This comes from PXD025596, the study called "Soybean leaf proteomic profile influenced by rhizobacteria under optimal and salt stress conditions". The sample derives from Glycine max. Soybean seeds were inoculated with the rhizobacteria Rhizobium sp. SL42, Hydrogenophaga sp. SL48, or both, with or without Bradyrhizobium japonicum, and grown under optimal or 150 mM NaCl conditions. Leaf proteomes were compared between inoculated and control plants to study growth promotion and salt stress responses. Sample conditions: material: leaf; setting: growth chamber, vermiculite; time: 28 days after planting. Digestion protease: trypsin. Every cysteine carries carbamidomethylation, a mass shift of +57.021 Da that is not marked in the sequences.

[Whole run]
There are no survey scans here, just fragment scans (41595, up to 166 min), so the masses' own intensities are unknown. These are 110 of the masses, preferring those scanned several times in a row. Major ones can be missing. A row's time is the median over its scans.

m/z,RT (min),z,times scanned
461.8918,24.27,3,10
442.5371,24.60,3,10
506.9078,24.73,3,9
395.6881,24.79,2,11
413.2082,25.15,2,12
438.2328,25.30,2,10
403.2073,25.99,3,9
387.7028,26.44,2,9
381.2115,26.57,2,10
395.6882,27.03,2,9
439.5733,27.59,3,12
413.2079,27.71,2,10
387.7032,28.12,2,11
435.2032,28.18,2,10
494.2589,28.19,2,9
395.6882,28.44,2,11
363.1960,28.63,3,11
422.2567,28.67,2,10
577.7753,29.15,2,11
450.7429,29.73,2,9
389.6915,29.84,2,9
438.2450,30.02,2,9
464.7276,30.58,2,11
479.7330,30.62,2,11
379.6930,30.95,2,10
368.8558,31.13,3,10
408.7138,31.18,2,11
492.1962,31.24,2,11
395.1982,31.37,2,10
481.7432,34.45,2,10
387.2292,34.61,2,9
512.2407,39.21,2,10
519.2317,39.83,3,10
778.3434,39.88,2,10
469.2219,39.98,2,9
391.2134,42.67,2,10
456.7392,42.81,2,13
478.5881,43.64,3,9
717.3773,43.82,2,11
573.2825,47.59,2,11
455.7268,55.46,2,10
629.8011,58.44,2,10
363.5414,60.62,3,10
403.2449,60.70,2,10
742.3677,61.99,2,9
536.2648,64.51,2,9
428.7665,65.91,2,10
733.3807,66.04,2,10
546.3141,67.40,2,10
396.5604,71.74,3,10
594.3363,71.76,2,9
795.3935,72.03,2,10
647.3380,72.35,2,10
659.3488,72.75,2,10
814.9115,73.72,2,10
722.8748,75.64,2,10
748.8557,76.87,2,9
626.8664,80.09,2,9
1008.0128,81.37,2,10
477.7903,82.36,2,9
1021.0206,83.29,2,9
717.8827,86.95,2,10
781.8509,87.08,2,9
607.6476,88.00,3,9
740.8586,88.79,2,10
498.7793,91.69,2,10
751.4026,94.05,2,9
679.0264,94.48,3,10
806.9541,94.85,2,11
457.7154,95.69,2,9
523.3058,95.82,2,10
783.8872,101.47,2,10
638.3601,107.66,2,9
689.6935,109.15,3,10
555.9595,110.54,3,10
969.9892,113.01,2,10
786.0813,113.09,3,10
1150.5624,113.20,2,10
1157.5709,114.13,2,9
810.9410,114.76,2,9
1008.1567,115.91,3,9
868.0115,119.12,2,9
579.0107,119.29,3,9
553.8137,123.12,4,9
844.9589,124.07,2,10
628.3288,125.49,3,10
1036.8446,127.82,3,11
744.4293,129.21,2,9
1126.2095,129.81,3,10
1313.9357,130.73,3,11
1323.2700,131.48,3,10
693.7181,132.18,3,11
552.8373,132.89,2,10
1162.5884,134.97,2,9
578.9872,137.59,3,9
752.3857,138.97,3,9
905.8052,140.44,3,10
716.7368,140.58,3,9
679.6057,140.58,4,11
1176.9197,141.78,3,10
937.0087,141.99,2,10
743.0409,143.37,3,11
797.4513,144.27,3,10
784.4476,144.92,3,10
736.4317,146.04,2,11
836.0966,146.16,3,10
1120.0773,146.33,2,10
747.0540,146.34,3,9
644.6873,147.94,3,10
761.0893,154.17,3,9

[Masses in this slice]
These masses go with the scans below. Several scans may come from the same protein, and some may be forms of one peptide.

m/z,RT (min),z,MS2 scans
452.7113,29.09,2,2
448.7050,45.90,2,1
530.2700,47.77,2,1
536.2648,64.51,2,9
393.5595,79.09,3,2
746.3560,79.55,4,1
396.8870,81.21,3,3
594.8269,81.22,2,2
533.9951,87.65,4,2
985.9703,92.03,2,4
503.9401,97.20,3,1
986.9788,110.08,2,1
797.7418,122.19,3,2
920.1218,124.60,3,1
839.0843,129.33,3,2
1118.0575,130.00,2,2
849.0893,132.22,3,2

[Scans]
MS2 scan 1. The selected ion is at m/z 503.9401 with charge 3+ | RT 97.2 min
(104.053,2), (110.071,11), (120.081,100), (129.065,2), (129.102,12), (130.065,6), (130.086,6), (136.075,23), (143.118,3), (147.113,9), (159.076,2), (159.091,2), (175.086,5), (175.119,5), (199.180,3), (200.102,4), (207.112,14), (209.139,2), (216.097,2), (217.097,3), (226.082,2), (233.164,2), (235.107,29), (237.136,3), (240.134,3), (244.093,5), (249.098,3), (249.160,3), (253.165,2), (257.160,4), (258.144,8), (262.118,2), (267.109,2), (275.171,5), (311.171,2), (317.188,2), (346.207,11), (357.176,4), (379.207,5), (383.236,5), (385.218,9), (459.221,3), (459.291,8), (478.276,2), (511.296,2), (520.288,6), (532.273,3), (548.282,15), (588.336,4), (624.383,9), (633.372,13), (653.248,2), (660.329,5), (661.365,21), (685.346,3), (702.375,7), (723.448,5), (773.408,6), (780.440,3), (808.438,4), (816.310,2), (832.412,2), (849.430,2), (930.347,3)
Peptide call: IRDYLFNELAQK
Confidence: near certain, 99%
Next best: nothing close
Interpreted peaks: 147.113 is y1, 275.171 is y2, 346.207 is y3, 459.291 is y4, 588.336 is y5, 702.375 is y6, 385.218 is b3, 548.282 is b4, 661.365 is b5, 808.438 is b6, 129.102 is y1-H2O, 130.086 is y1-NH3, 257.160 is y2-H2O, 258.144 is y2-NH3, 685.346 is y6-NH3, 832.412 is y7-NH3, 253.165 is b2-NH3, 520.288 is a4, 633.372 is a5, 780.440 is a6, 200.102 is internal AQ, 216.097 is internal NE-CO, 226.082 is internal NE-H2O, 244.093 is internal NE, 262.118 is internal FN, 357.176 is internal NEL, 120.081 is Imm-F, 136.075 is Imm-Y
Probably mixed in: DFGEEHEAYNVVLQHVK [z=4] - 383.236 is y3, 511.296 is y4, 624.383 is y5, 723.448 is y6

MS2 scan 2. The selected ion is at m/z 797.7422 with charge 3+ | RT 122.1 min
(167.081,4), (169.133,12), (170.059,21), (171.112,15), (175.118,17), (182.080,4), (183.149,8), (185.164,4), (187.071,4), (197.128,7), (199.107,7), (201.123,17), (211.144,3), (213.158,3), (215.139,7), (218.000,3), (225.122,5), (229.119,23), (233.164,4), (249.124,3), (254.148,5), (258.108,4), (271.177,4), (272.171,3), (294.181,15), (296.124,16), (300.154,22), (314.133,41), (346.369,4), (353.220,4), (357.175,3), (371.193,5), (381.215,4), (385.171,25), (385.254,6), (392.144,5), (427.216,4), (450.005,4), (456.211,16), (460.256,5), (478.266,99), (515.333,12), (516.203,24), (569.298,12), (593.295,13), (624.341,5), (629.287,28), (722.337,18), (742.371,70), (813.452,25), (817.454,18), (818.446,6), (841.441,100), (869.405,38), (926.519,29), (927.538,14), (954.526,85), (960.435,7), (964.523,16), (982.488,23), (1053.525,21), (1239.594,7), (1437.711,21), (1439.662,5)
Peptide call: RDEDLLVLPTDAALFEDPSFK
Confidence: near certain, 99%
Next best: nothing close
Interpreted peaks: 294.181 is y2, 381.215 is y3, 478.266 is y4, 593.295 is y5, 722.337 is y6, 869.405 is y7, 982.488 is y8, 1053.525 is y9, 1239.594 is y11, 516.203 is b4, 629.287 is b5, 742.371 is b6, 841.441 is b7, 954.526 is b8, 460.256 is y4-H2O, 813.452 is a7, 171.112 is internal PT-CO, 183.149 is internal LP-CO, 185.164 is internal LV-CO, 187.071 is internal DA, 199.107 is internal PT, 201.123 is internal DL-CO, 211.144 is internal LP, 213.158 is internal LV, 229.119 is internal DL, 258.108 is internal DAA, 296.124 is internal PTD-H2O, 314.133 is internal PTD, 371.193 is internal DAAL, 385.171 is internal PTDA, 392.144 is internal FED, 427.216 is internal LPTD, 456.211 is internal PTDAA

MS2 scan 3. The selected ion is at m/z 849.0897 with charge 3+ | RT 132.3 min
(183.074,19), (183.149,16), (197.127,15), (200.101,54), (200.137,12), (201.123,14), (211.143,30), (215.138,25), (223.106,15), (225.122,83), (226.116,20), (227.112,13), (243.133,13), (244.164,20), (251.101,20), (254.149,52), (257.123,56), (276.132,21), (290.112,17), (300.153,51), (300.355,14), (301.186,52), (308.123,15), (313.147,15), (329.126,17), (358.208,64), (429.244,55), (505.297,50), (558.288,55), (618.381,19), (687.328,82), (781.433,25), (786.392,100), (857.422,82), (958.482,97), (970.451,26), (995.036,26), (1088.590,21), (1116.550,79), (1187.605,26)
Peptide call: YSGVTYADLFQLASATAVEEAGGPK
Confidence: near certain, 99%
Next best: nothing close
Interpreted peaks: 244.164 is y2, 301.186 is y3, 358.208 is y4, 429.244 is y5, 558.288 is y6, 687.328 is y7, 786.392 is y8, 857.422 is y9, 958.482 is y10, 1116.550 is y12, 251.101 is b2, 308.123 is b3, 970.451 is b9, 290.112 is b3-H2O, 223.106 is a2, 201.123 is internal VT, 276.132 is internal FQ, 300.153 is internal ADL

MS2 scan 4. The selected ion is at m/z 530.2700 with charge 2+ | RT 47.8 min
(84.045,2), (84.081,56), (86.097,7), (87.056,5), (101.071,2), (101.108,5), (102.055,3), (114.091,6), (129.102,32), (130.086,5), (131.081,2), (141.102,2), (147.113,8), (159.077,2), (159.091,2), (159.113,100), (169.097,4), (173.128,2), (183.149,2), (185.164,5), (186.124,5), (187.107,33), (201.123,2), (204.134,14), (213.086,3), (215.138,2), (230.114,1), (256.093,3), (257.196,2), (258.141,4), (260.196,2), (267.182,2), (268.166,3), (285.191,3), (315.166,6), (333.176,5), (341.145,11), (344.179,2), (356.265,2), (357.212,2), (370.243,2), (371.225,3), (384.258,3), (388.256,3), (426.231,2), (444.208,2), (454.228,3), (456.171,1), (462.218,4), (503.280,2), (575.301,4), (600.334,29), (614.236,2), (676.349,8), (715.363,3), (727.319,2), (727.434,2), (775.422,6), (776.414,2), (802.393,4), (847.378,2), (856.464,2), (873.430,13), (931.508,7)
Peptide call: SVASDPDQLK
Confidence: near certain, 99%
Next best: nothing close
Interpreted peaks: 147.113 is y1, 260.196 is y2, 388.256 is y3, 503.280 is y4, 600.334 is y5, 715.363 is y6, 802.393 is y7, 873.430 is y8, 187.107 is b2, 258.141 is b3, 129.102 is y1-H2O, 130.086 is y1-NH3, 370.243 is y3-H2O, 371.225 is y3-NH3, 169.097 is b2-H2O, 159.113 is a2, 131.081 is internal AS-CO, 159.077 is internal AS, 213.086 is internal DP, 341.145 is internal PDQ, 454.228 is internal PDQL, 456.171 is internal DPDQ, 84.045 is Imm-Q-NH3, 84.081 is Imm-K-NH3, 86.097 is Imm-L/I, 101.071 is Imm-Q, 101.108 is Imm-K
Probably mixed in: KGVVTLEEGK [z=2] - 186.124 is b2, 204.134 is y2, 285.191 is b3, 333.176 is y3, 384.258 is b4, 462.218 is y4, 575.301 is y5, 676.349 is y6, 727.434 is b7, 775.422 is y7, 931.508 is y9

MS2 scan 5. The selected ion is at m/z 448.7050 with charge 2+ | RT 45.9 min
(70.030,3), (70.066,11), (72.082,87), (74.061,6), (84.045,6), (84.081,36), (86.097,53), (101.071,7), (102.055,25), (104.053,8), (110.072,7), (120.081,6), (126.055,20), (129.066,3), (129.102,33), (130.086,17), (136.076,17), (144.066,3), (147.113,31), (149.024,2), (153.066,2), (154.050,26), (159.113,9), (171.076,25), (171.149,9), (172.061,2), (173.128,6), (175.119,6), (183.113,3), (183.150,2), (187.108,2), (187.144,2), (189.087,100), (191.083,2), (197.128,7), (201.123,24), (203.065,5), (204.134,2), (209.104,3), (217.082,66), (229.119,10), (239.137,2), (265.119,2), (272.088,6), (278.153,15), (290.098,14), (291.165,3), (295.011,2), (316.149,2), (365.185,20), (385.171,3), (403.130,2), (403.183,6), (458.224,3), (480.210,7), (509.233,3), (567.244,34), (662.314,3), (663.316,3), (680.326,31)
Peptide call: SELSDSMK
Confidence: near certain, 99%
Next best: nothing close
Interpreted peaks: 147.113 is y1, 278.153 is y2, 365.185 is y3, 480.210 is y4, 567.244 is y5, 680.326 is y6, 217.082 is b2, 129.102 is y1-H2O, 130.086 is y1-NH3, 662.314 is y6-H2O, 189.087 is a2, 173.128 is internal LS-CO, 183.113 is internal LS-H2O, 201.123 is internal LS, 203.065 is internal SD, 272.088 is internal SDS-H2O, 290.098 is internal SDS, 316.149 is internal LSD, 403.183 is internal LSDS, 84.045 is Imm-E-H2O, 84.081 is Imm-K-NH3, 86.097 is Imm-L/I, 102.055 is Imm-E, 104.053 is Imm-M

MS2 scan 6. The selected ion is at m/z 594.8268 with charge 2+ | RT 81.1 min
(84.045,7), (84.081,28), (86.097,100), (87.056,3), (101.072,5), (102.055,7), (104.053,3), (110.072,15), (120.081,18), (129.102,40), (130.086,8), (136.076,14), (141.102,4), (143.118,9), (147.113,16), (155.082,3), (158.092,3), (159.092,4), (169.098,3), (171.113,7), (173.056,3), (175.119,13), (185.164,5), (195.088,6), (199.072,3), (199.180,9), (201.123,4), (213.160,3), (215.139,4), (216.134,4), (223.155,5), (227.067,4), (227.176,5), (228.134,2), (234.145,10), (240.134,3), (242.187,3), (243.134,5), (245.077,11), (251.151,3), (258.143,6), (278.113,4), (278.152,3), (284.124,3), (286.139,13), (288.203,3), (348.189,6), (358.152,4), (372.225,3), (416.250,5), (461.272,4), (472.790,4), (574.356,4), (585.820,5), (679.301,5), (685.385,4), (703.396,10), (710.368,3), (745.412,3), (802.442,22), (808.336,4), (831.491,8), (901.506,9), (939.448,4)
Peptide call: EDIKELLNSK
Confidence: near certain, 99%
Next best: nothing close
Interpreted peaks: 147.113 is y1, 234.145 is y2, 348.189 is y3, 461.272 is y4, 574.356 is y5, 703.396 is y6, 831.491 is y7, 416.250 is y7++, 472.790 is y8++, 245.077 is b2, 129.102 is y1-H2O, 130.086 is y1-NH3, 216.134 is y2-H2O, 685.385 is y6-H2O, 227.067 is b2-H2O, 710.368 is b6-H2O, 102.055 is a1, 585.820 is precursor-H2O++, 84.045 is Imm-E-H2O, 84.081 is Imm-K-NH3, 86.097 is Imm-L/I, 87.056 is Imm-N

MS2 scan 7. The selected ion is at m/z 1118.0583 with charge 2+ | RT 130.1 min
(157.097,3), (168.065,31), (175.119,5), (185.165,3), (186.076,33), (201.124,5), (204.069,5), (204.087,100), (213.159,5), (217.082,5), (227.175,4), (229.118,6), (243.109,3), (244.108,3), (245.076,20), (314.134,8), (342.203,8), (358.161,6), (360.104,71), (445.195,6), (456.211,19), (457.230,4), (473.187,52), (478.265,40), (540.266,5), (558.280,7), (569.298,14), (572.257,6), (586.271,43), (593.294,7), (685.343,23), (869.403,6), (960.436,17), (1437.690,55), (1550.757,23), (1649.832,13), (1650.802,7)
Against scan 2, the neutral mass is about 156.10 Da lighter. Recurring here: that scan's y4, y5 and y7. Shifted by that mass: that scan's b4 to 360.104 (b3 here), b5 to 473.187 (b4 here), b6 to 586.271 (b5 here), b7 to 685.343 (b6 here).
Peptide call: DEDLLVLPTDAALFEDPSFK
Confidence: very likely, 90%
Next best: nothing close
Interpreted peaks: 478.265 is y4, 593.294 is y5, 869.403 is y7, 1437.690 is y13, 1550.757 is y14, 1649.832 is y15, 245.076 is b2, 360.104 is b3, 473.187 is b4, 586.271 is b5, 685.343 is b6, 217.082 is a2, 445.195 is a4, 558.280 is a5, 185.165 is internal LV-CO, 201.124 is internal DL-CO, 213.159 is internal LV, 227.175 is internal LL, 229.118 is internal DL, 314.134 is internal PTD, 342.203 is internal DLL, 358.161 is internal EDL, 456.211 is internal PTDAA

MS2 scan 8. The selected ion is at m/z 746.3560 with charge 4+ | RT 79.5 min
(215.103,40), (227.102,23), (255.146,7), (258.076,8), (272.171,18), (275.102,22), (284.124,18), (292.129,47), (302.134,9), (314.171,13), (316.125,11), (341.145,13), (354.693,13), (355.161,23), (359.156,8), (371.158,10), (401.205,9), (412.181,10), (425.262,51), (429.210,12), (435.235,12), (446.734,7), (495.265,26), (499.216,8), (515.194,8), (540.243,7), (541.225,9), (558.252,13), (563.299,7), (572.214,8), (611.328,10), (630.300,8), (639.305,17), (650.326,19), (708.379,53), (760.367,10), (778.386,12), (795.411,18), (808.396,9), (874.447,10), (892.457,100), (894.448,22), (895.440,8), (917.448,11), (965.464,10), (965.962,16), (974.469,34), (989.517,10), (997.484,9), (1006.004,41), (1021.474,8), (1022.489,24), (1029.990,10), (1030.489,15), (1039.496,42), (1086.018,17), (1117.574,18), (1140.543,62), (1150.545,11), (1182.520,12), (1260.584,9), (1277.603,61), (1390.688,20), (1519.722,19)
Peptide call: VDVSGPEQCPEEGRLPDAGPPSPADHLR
Confidence: very likely, 90%
Next best: nothing close
Interpreted peaks: 425.262 is y3, 611.328 is y5, 708.379 is y6, 354.693 is y6++, 795.411 is y7, 892.457 is y8, 446.734 is y8++, 989.517 is y9, 495.265 is y9++, 1117.574 is y11, 1006.004 is y19++, 1086.018 is y20++, 215.103 is b2, 314.171 is b3, 401.205 is b4, 778.386 is y7-NH3, 874.447 is y8-H2O, 997.484 is y19-NH3++, 284.124 is internal GPE, 302.134 is internal DVS, 341.145 is internal PDAG, 355.161 is internal PEQ, 359.156 is internal DVSG, 371.158 is internal SGPE, 412.181 is internal GPEQ, 515.194 is internal PEQC
Probably mixed in: YQNSNIEIHTFNQSQYPR [z=3] - 272.171 is y2, 292.129 is b2, 435.235 is y3, 650.326 is y5, 1039.496 is y8, 1140.543 is y9, 1277.603 is y10, 1390.688 is y11, 1519.722 is y12

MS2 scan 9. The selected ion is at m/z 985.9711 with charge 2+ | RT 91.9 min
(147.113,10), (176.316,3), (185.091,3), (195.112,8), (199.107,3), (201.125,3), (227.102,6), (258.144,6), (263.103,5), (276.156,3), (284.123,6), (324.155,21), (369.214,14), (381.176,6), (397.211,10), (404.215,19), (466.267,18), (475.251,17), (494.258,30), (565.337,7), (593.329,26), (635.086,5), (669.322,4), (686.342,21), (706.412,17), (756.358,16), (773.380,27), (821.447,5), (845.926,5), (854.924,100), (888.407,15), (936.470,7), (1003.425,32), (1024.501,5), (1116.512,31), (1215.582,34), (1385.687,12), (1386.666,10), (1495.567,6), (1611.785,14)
Peptide call: FDPPEGIVIDDSPNAGAEK
Confidence: near certain, 99%
Next best: nothing close
Interpreted peaks: 147.113 is y1, 276.156 is y2, 404.215 is y4, 475.251 is y5, 686.342 is y7, 773.380 is y8, 888.407 is y9, 1003.425 is y10, 1116.512 is y11, 1215.582 is y12, 1385.687 is y14, 1611.785 is y16, 854.924 is y17++, 263.103 is b2, 756.358 is b7, 258.144 is y2-H2O, 669.322 is y7-NH3, 845.926 is y17-H2O++, 185.091 is internal SP, 195.112 is internal PP, 199.107 is internal PE-CO, 227.102 is internal PE, 284.123 is internal PEG, 324.155 is internal PPE, 381.176 is internal PPEG, 397.211 is internal PEGI, 494.258 is internal PPEGI, 593.329 is internal PPEGIV

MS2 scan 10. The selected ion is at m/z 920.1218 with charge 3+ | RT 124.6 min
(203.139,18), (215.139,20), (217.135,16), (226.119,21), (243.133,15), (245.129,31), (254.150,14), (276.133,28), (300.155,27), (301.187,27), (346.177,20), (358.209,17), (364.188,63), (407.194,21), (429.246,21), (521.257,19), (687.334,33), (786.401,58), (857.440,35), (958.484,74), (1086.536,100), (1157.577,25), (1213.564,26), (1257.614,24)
Peptide call: DKYSGVTYADLFQLAGATAVEEAGGPK
Confidence: very likely, 90%
Next best: nothing close
Interpreted peaks: 301.187 is y3, 358.209 is y4, 429.246 is y5, 687.334 is y7, 786.401 is y8, 857.440 is y9, 958.484 is y10, 1086.536 is y12, 1157.577 is y13, 407.194 is b3, 1213.564 is b11, 226.119 is b2-H2O, 276.133 is internal FQ, 300.155 is internal ADL, 346.177 is internal VTY-H2O, 364.188 is internal VTY

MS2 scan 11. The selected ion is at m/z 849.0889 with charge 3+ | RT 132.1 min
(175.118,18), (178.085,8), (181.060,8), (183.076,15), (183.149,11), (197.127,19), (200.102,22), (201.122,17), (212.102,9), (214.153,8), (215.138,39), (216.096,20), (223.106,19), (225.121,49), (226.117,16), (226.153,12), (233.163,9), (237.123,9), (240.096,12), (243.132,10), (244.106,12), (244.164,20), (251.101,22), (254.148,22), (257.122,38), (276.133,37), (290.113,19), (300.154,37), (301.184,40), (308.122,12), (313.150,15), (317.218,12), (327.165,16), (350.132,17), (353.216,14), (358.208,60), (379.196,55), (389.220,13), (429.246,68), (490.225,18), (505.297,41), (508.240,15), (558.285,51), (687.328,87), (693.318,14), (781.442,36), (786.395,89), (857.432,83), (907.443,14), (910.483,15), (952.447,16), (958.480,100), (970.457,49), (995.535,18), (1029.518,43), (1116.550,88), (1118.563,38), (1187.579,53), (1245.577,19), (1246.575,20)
The same precursor as scan 3 and at about the same time. The peaks in common include scan 3's y4, y5, y6, y7, y8, y9, y10 and y12.
Peptide call: YSGVTYADLFQLASATAVEEAGGPK
Confidence: near certain, 99%
Next best: nothing close
Interpreted peaks: 244.164 is y2, 301.184 is y3, 358.208 is y4, 429.246 is y5, 558.285 is y6, 687.328 is y7, 786.395 is y8, 857.432 is y9, 958.480 is y10, 1029.518 is y11, 1116.550 is y12, 1187.579 is y13, 251.101 is b2, 308.122 is b3, 508.240 is b5, 970.457 is b9, 1245.577 is b11, 226.153 is y2-H2O, 290.113 is b3-H2O, 490.225 is b5-H2O, 952.447 is b9-H2O, 223.106 is a2, 201.122 is internal VT, 212.102 is internal GGP, 276.133 is internal FQ, 300.154 is internal ADL, 350.132 is internal YAD, 389.220 is internal LFQ, 1246.575 is b11 isotope
Probably mixed in: GLVDSLFQAPQDTGTHYAIMSSYEYLSTGLK [z=4] - 317.218 is y3, 505.297 is y5, 781.442 is y7, 910.483 is y8

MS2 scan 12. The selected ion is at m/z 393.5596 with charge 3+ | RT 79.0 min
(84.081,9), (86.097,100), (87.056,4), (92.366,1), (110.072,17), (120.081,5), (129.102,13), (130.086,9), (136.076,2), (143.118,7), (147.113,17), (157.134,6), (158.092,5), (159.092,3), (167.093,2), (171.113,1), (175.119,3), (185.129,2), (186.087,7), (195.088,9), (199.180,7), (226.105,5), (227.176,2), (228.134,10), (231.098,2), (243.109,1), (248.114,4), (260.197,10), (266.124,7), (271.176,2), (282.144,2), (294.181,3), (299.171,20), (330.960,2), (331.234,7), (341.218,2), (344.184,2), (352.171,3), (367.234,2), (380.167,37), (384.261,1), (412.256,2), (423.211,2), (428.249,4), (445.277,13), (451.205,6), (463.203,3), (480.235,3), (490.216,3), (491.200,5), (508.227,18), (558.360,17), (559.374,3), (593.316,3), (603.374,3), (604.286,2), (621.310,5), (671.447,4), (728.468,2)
Peptide call: HGANAGLLNALK
Confidence: near certain, 99%
Next best: nothing close
Interpreted peaks: 147.113 is y1, 260.197 is y2, 331.234 is y3, 445.277 is y4, 558.360 is y5, 671.447 is y6, 728.468 is y7, 195.088 is b2, 266.124 is b3, 380.167 is b4, 451.205 is b5, 226.105 is b5++, 508.227 is b6, 621.310 is b7, 129.102 is y1-H2O, 130.086 is y1-NH3, 428.249 is y4-NH3, 248.114 is b3-H2O, 490.216 is b6-H2O, 491.200 is b6-NH3, 604.286 is b7-NH3, 167.093 is a2, 352.171 is a4, 423.211 is a5, 480.235 is a6, 593.316 is a7, 143.118 is internal GL-CO, 157.134 is internal AL-CO, 158.092 is internal AN-CO, 171.113 is internal GL, 185.129 is internal AL, 186.087 is internal AN, 199.180 is internal LL-CO, 227.176 is internal LL, 228.134 is internal LN, 243.109 is internal GAN, 299.171 is internal LNA, 341.218 is internal LLN, 412.256 is internal LLNA, 84.081 is Imm-K-NH3, 86.097 is Imm-L/I, 87.056 is Imm-N, 110.072 is Imm-H

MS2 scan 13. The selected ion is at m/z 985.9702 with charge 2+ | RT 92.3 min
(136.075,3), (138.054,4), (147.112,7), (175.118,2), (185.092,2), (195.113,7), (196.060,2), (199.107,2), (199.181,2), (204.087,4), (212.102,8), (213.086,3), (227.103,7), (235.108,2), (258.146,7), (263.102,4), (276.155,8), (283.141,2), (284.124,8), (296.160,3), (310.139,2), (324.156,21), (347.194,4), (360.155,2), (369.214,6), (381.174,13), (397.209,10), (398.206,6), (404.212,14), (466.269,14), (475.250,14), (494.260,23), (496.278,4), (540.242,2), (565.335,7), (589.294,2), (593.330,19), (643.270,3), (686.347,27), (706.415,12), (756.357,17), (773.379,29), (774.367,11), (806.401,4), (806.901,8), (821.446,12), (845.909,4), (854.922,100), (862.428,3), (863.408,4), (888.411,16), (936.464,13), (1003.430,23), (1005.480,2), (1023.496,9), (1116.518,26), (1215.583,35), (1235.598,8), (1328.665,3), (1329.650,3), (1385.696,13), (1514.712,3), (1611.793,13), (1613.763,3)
The same precursor as scan 9 and at about the same time. Recurring here: that scan's y8, y9, y10, y11, y12, y14, y16 and y17++.
Peptide call: FDPPEGIVIDDSPNAGAEK
Confidence: near certain, 99%
Next best: nothing close
Interpreted peaks: 147.112 is y1, 276.155 is y2, 347.194 is y3, 404.212 is y4, 475.250 is y5, 589.294 is y6, 686.347 is y7, 773.379 is y8, 888.411 is y9, 1003.430 is y10, 1116.518 is y11, 1215.583 is y12, 1328.665 is y13, 1385.696 is y14, 1514.712 is y15, 1611.793 is y16, 806.401 is y16++, 854.922 is y17++, 263.102 is b2, 360.155 is b3, 643.270 is b6, 756.357 is b7, 258.146 is y2-H2O, 845.909 is y17-H2O++, 235.108 is a2, 185.092 is internal SP, 195.113 is internal PP, 199.107 is internal PE-CO, 212.102 is internal PN, 213.086 is internal DP, 227.103 is internal PE, 283.141 is internal PNA, 284.124 is internal PEG, 310.139 is internal DPP, 324.156 is internal PPE, 381.174 is internal PPEG, 397.209 is internal PEGI, 494.260 is internal PPEGI, 496.278 is internal PEGIV, 540.242 is internal PNAGAE, 593.330 is internal PPEGIV

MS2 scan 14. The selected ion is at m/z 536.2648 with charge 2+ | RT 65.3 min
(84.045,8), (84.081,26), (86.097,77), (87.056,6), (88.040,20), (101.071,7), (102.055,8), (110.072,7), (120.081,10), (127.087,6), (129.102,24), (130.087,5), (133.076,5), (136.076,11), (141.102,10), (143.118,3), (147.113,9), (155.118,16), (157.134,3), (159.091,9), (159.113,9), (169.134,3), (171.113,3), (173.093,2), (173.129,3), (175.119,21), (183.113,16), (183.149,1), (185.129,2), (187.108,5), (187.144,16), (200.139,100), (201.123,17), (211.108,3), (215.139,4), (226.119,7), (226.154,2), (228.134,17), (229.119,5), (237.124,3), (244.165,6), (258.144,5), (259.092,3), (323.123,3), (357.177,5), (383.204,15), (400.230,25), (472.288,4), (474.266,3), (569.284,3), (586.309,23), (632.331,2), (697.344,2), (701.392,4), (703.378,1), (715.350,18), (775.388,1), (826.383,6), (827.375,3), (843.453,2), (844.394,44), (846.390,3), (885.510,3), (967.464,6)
Peptide call: NIEEWPQR
Confidence: near certain, 99%
Next best: nothing close
Interpreted peaks: 175.119 is y1, 400.230 is y3, 586.309 is y4, 715.350 is y5, 844.394 is y6, 228.134 is b2, 357.177 is b3, 383.204 is y3-NH3, 569.284 is y4-NH3, 697.344 is y5-H2O, 826.383 is y6-H2O, 827.375 is y6-NH3, 211.108 is b2-NH3, 87.056 is a1, 200.139 is a2, 226.119 is internal PQ, 259.092 is internal EE, 84.045 is Imm-E-H2O, 86.097 is Imm-L/I, 101.071 is Imm-Q, 102.055 is Imm-E, 159.091 is Imm-W
Probably mixed in: SVAIINPTTR [z=2] - 187.108 is b2, 258.144 is b3, 474.266 is y4, 701.392 is y6, 885.510 is y8

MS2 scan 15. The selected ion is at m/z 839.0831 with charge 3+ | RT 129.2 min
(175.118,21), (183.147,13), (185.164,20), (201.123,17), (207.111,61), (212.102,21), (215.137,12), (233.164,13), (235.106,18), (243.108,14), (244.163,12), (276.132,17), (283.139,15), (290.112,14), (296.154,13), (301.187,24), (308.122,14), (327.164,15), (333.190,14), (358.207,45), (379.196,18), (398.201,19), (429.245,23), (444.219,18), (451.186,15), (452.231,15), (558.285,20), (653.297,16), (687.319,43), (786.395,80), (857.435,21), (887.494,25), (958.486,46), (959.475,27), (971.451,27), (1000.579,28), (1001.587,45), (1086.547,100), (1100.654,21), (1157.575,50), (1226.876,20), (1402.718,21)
Compared with scan 10, the neutral mass is about 243.12 Da lighter. The peaks in common include that scan's y4, y5, y7, y8, y9, y10, y12 and y13.
Peptide call: YSGVTYADLFQLAGATAVEEAGGPK
Confidence: near certain, 99%
Next best: nothing close
Interpreted peaks: 244.163 is y2, 301.187 is y3, 358.207 is y4, 429.245 is y5, 558.285 is y6, 687.319 is y7, 786.395 is y8, 857.435 is y9, 958.486 is y10, 1086.547 is y12, 1157.575 is y13, 308.122 is b3, 290.112 is b3-H2O, 653.297 is b6-H2O, 201.123 is internal VT, 207.111 is internal YA-CO, 212.102 is internal GGP, 235.106 is internal YA, 276.132 is internal FQ, 283.139 is internal AGGP

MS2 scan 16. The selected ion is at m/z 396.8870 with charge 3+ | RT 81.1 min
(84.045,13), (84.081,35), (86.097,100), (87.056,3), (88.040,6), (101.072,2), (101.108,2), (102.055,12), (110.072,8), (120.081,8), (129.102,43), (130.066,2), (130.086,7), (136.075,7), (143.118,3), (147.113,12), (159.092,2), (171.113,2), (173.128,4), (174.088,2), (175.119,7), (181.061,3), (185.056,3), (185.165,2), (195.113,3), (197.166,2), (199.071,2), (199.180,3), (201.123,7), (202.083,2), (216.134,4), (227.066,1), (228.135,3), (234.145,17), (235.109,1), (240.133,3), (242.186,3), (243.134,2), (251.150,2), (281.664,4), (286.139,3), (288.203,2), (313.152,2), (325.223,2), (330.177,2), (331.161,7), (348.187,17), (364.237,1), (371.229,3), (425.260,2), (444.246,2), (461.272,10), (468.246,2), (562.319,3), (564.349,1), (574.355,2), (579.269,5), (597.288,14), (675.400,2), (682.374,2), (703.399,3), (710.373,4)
Same neutral mass as scan 6, in a different charge state and at about the same time. The peaks in common include scan 6's y1, y2, y3, y4, y5 and y6.
Peptide call: EDIKELLNSK
Confidence: near certain, 99%
Next best: nothing close
Interpreted peaks: 147.113 is y1, 234.145 is y2, 348.187 is y3, 461.272 is y4, 574.355 is y5, 703.399 is y6, 129.102 is y1-H2O, 130.086 is y1-NH3, 216.134 is y2-H2O, 330.177 is y3-H2O, 331.161 is y3-NH3, 444.246 is y4-NH3, 227.066 is b2-H2O, 468.246 is b4-H2O, 597.288 is b5-H2O, 710.373 is b6-H2O, 102.055 is a1, 174.088 is internal NS-CO, 202.083 is internal NS, 228.135 is internal LN, 242.186 is internal IK, 243.134 is internal EL, 371.229 is internal IKE, 84.045 is Imm-E-H2O, 84.081 is Imm-K-NH3, 86.097 is Imm-L/I, 87.056 is Imm-N, 88.040 is Imm-D, 101.108 is Imm-K

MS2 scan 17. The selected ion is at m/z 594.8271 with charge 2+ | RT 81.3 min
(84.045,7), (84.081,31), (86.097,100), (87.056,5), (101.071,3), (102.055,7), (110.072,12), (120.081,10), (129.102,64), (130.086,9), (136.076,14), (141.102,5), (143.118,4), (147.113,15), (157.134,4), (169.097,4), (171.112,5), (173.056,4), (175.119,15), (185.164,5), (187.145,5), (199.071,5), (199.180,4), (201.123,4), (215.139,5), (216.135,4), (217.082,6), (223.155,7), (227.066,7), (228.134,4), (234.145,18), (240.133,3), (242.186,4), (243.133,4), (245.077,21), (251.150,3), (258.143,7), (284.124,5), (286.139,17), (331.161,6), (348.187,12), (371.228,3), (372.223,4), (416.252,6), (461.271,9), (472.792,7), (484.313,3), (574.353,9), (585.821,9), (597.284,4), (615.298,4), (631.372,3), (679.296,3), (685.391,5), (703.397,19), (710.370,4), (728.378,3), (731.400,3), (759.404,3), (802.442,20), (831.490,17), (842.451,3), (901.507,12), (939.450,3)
Same neutral mass as scan 16, at another charge and at about the same time. Shared peaks include scan 16's y1, y2, y3, y4, y5 and y6.
Peptide call: EDIKELLNSK
Confidence: near certain, 99%
Next best: nothing close
Interpreted peaks: 147.113 is y1, 234.145 is y2, 348.187 is y3, 461.271 is y4, 574.353 is y5, 703.397 is y6, 831.490 is y7, 416.252 is y7++, 472.792 is y8++, 245.077 is b2, 615.298 is b5, 728.378 is b6, 129.102 is y1-H2O, 130.086 is y1-NH3, 216.135 is y2-H2O, 331.161 is y3-NH3, 685.391 is y6-H2O, 227.066 is b2-H2O, 597.284 is b5-H2O, 710.370 is b6-H2O, 102.055 is a1, 217.082 is a2, 585.821 is precursor-H2O++, 215.139 is internal EL-CO, 228.134 is internal LN, 240.133 is internal KE-H2O, 242.186 is internal IK, 243.133 is internal EL, 258.143 is internal KE, 371.228 is internal IKE, 484.313 is internal IKEL, 84.045 is Imm-E-H2O, 84.081 is Imm-K-NH3, 86.097 is Imm-L/I, 87.056 is Imm-N

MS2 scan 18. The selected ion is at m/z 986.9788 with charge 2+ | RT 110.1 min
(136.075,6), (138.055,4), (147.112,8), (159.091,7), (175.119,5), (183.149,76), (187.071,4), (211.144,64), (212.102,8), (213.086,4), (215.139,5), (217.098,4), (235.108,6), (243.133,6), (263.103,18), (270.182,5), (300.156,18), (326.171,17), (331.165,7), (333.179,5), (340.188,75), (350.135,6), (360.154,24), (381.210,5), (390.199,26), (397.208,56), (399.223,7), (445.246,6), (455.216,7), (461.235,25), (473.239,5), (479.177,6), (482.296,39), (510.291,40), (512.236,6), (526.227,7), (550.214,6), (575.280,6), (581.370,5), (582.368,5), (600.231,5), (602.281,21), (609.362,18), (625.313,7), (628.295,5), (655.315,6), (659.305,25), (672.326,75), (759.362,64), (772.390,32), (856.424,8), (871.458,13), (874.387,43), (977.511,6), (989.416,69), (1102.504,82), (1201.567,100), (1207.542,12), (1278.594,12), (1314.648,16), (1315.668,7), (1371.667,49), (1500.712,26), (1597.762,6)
Peptide call: FDPLEGIVIDDSPNAGGEK
Confidence: near certain, 99%
Next best: nothing close
Interpreted peaks: 147.112 is y1, 333.179 is y3, 390.199 is y4, 461.235 is y5, 575.280 is y6, 672.326 is y7, 759.362 is y8, 874.387 is y9, 989.416 is y10, 1102.504 is y11, 1201.567 is y12, 1314.648 is y13, 1371.667 is y14, 1500.712 is y15, 263.103 is b2, 360.154 is b3, 473.239 is b4, 602.281 is b5, 659.305 is b6, 772.390 is b7, 871.458 is b8, 655.315 is y7-NH3, 235.108 is a2, 445.246 is a4, 183.149 is internal PL-CO, 187.071 is internal EG, 211.144 is internal PL, 212.102 is internal PN, 213.086 is internal DP, 215.139 is internal LE-CO, 243.133 is internal LE, 270.182 is internal GIV, 300.156 is internal LEG, 326.171 is internal DPL, 340.188 is internal PLE, 397.208 is internal PLEG, 399.223 is internal EGIV, 455.216 is internal DPLE, 510.291 is internal PLEGI, 526.227 is internal PNAGGE, 609.362 is internal PLEGIV

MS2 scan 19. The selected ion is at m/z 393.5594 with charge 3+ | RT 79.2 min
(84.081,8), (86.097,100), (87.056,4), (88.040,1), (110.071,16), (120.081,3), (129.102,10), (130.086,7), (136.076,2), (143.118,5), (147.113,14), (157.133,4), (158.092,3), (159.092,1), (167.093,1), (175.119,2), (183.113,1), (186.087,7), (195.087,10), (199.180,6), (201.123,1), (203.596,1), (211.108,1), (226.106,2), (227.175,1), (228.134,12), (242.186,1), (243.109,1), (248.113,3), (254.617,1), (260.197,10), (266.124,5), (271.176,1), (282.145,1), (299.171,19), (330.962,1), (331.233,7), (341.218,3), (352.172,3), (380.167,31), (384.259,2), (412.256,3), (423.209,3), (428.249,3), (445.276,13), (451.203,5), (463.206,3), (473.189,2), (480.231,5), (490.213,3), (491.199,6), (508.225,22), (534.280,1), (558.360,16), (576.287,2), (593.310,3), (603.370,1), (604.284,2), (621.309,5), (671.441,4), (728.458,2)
Same precursor as scan 12 and at about the same time. Recurring here: that scan's b6, b7, y1, y2, y3, y4, y5 and y6.
Peptide call: HGANAGLLNALK
Confidence: near certain, 99%
Next best: nothing close
Interpreted peaks: 147.113 is y1, 260.197 is y2, 331.233 is y3, 445.276 is y4, 558.360 is y5, 671.441 is y6, 195.087 is b2, 266.124 is b3, 380.167 is b4, 451.203 is b5, 226.106 is b5++, 508.225 is b6, 254.617 is b6++, 621.309 is b7, 129.102 is y1-H2O, 130.086 is y1-NH3, 242.186 is y2-H2O, 428.249 is y4-NH3, 248.113 is b3-H2O, 490.213 is b6-H2O, 491.199 is b6-NH3, 604.284 is b7-NH3, 167.093 is a2, 352.172 is a4, 423.209 is a5, 480.231 is a6, 593.310 is a7, 158.092 is internal AN-CO, 186.087 is internal AN, 199.180 is internal LL-CO, 227.175 is internal LL, 228.134 is internal LN, 243.109 is internal GAN, 299.171 is internal LNA, 341.218 is internal LLN, 412.256 is internal LLNA, 84.081 is Imm-K-NH3, 86.097 is Imm-L/I, 87.056 is Imm-N, 110.071 is Imm-H

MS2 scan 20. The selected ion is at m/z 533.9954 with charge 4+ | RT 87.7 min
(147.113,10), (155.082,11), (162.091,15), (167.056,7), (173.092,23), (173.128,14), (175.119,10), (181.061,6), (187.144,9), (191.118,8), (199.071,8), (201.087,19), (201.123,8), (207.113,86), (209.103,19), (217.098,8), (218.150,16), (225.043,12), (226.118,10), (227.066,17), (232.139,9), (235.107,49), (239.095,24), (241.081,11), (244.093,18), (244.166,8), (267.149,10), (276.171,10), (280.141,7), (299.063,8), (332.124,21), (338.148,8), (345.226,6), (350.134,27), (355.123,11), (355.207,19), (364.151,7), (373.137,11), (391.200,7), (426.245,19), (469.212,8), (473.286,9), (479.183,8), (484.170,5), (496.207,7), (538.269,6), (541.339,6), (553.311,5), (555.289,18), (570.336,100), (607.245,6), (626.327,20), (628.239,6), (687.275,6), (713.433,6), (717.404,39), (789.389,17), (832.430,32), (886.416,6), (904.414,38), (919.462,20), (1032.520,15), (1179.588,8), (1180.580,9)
Peptide call: YAEDQEAFFKDYAEAHAK
Confidence: near certain, 99%
Next best: nothing close
Interpreted peaks: 147.113 is y1, 218.150 is y2, 355.207 is y3, 426.245 is y4, 555.289 is y5, 626.327 is y6, 789.389 is y7, 904.414 is y8, 1032.520 is y9, 1179.588 is y10, 235.107 is b2, 364.151 is b3, 479.183 is b4, 607.245 is b5, 201.123 is y2-NH3, 538.269 is y5-NH3, 886.416 is y8-H2O, 217.098 is b2-H2O, 207.113 is a2, 280.141 is internal AHA, 338.148 is internal EAH, 350.134 is internal DYA, 355.123 is internal EDQ-H2O, 373.137 is internal EDQ, 391.200 is internal FKD

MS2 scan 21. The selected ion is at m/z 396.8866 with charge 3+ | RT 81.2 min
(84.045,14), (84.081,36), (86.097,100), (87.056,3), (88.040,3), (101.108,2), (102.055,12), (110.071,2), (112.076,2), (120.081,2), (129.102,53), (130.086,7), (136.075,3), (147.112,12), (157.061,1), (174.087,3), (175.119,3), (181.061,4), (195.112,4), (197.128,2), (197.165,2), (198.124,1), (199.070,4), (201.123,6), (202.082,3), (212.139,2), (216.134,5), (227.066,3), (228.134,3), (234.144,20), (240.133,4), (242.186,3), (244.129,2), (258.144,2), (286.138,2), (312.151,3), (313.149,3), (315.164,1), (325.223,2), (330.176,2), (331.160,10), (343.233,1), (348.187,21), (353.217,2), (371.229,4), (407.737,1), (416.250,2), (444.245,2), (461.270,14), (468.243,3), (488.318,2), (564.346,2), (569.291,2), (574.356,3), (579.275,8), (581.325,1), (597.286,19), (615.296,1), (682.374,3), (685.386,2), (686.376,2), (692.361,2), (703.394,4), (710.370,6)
The same neutral mass as scan 6, in a different charge state and at about the same time. Recurring here: that scan's y1, y2, y3, y4, y5, y6 and y7++.
Peptide call: EDIKELLNSK
Confidence: near certain, 99%
Next best: nothing close
Interpreted peaks: 147.112 is y1, 234.144 is y2, 348.187 is y3, 461.270 is y4, 574.356 is y5, 703.394 is y6, 416.250 is y7++, 615.296 is b5, 129.102 is y1-H2O, 130.086 is y1-NH3, 216.134 is y2-H2O, 330.176 is y3-H2O, 331.160 is y3-NH3, 444.245 is y4-NH3, 685.386 is y6-H2O, 686.376 is y6-NH3, 407.737 is y7-NH3++, 227.066 is b2-H2O, 468.243 is b4-H2O, 597.286 is b5-H2O, 710.370 is b6-H2O, 102.055 is a1, 174.087 is internal NS-CO, 202.082 is internal NS, 228.134 is internal LN, 240.133 is internal KE-H2O, 242.186 is internal IK, 258.144 is internal KE, 315.164 is internal LNS, 353.217 is internal IKE-H2O, 371.229 is internal IKE, 84.045 is Imm-E-H2O, 84.081 is Imm-K-NH3, 86.097 is Imm-L/I, 87.056 is Imm-N, 88.040 is Imm-D, 101.108 is Imm-K

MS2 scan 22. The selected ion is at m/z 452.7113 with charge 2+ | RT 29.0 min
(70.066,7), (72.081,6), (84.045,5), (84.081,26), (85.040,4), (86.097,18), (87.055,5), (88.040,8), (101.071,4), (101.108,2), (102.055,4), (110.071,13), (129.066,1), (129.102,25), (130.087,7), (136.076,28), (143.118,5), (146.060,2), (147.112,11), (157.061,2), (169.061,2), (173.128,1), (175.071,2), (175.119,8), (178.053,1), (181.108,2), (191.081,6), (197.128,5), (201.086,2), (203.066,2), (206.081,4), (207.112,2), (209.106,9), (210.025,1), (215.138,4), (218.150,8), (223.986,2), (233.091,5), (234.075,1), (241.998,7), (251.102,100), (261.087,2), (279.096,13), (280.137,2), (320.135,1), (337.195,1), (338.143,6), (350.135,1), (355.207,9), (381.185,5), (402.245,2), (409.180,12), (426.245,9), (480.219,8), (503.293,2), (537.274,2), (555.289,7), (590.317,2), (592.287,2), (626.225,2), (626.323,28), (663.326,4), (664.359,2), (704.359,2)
Against scan 20, this peptide measures about 1228.54 Da lighter. Recurring here: scan 20's y1, y2, y3, y4, y5 and y6.
Peptide call: DYAEAHAK
Confidence: near certain, 99%
Next best: nothing close
Interpreted peaks: 147.112 is y1, 218.150 is y2, 355.207 is y3, 426.245 is y4, 555.289 is y5, 626.323 is y6, 279.096 is b2, 350.135 is b3, 129.102 is y1-H2O, 130.087 is y1-NH3, 337.195 is y3-H2O, 537.274 is y5-H2O, 261.087 is b2-H2O, 88.040 is a1, 251.102 is a2, 201.086 is internal AE, 280.137 is internal AHA, 320.135 is internal EAH-H2O, 338.143 is internal EAH, 409.180 is internal AEAH, 84.045 is Imm-E-H2O, 84.081 is Imm-K-NH3, 101.108 is Imm-K, 102.055 is Imm-E, 110.071 is Imm-H, 136.076 is Imm-Y

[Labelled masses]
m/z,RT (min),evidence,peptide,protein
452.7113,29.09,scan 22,DYAEAHAK,L-ascorbate peroxidase (I1JZ45)
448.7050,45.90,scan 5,SELSDSMK,a variant or close relative of L-ascorbate peroxidase (I1JZ45)
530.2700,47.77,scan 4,SVASDPDQLK,L-ascorbate peroxidase (I1JZ45)
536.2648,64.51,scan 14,NIEEWPQR,L-ascorbate peroxidase (I1JZ45)
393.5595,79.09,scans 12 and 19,HGANAGLLNALK,a variant or close relative of L-ascorbate peroxidase (I1JZ45)
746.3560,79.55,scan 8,VDVSGPEQCPEEGRLPDAGPPSPADHLR,L-ascorbate peroxidase (I1JZ45)
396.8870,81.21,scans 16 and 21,EDIKELLNSK,L-ascorbate peroxidase (I1JZ45)
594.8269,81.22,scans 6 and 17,EDIKELLNSK,L-ascorbate peroxidase (I1JZ45)
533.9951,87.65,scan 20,YAEDQEAFFKDYAEAHAK,L-ascorbate peroxidase (I1JZ45)
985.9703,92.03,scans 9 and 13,FDPPEGIVIDDSPNAGAEK,L-ascorbate peroxidase (I1JZ45)
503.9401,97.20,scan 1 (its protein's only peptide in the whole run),IRDYLFNELAQK,ATP-dependent Clp protease proteolytic subunit (I1K0I6) (rests on one peptide)
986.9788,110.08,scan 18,FDPLEGIVIDDSPNAGGEK,a variant or close relative of L-ascorbate peroxidase (I1JZ45)
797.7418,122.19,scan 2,RDEDLLVLPTDAALFEDPSFK,a variant or close relative of L-ascorbate peroxidase (I1JZ45)
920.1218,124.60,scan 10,DKYSGVTYADLFQLAGATAVEEAGGPK,L-ascorbate peroxidase (I1JZ45)
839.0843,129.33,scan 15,YSGVTYADLFQLAGATAVEEAGGPK,L-ascorbate peroxidase (I1JZ45)
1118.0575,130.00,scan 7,DEDLLVLPTDAALFEDPSFK,L-ascorbate peroxidase (I1JZ45)
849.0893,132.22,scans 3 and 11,YSGVTYADLFQLASATAVEEAGGPK,a variant or close relative of L-ascorbate peroxidase (I1JZ45)

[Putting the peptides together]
- Scans 2, 3, 4, 5, 6, 7, 8, 9, 10, 11, 12, 13, 14, 15, 16, 17, 18, 19, 20, 21 and 22: 15 peptides of L-ascorbate peroxidase (LOC100802238, I1JZ45) or of its close relatives.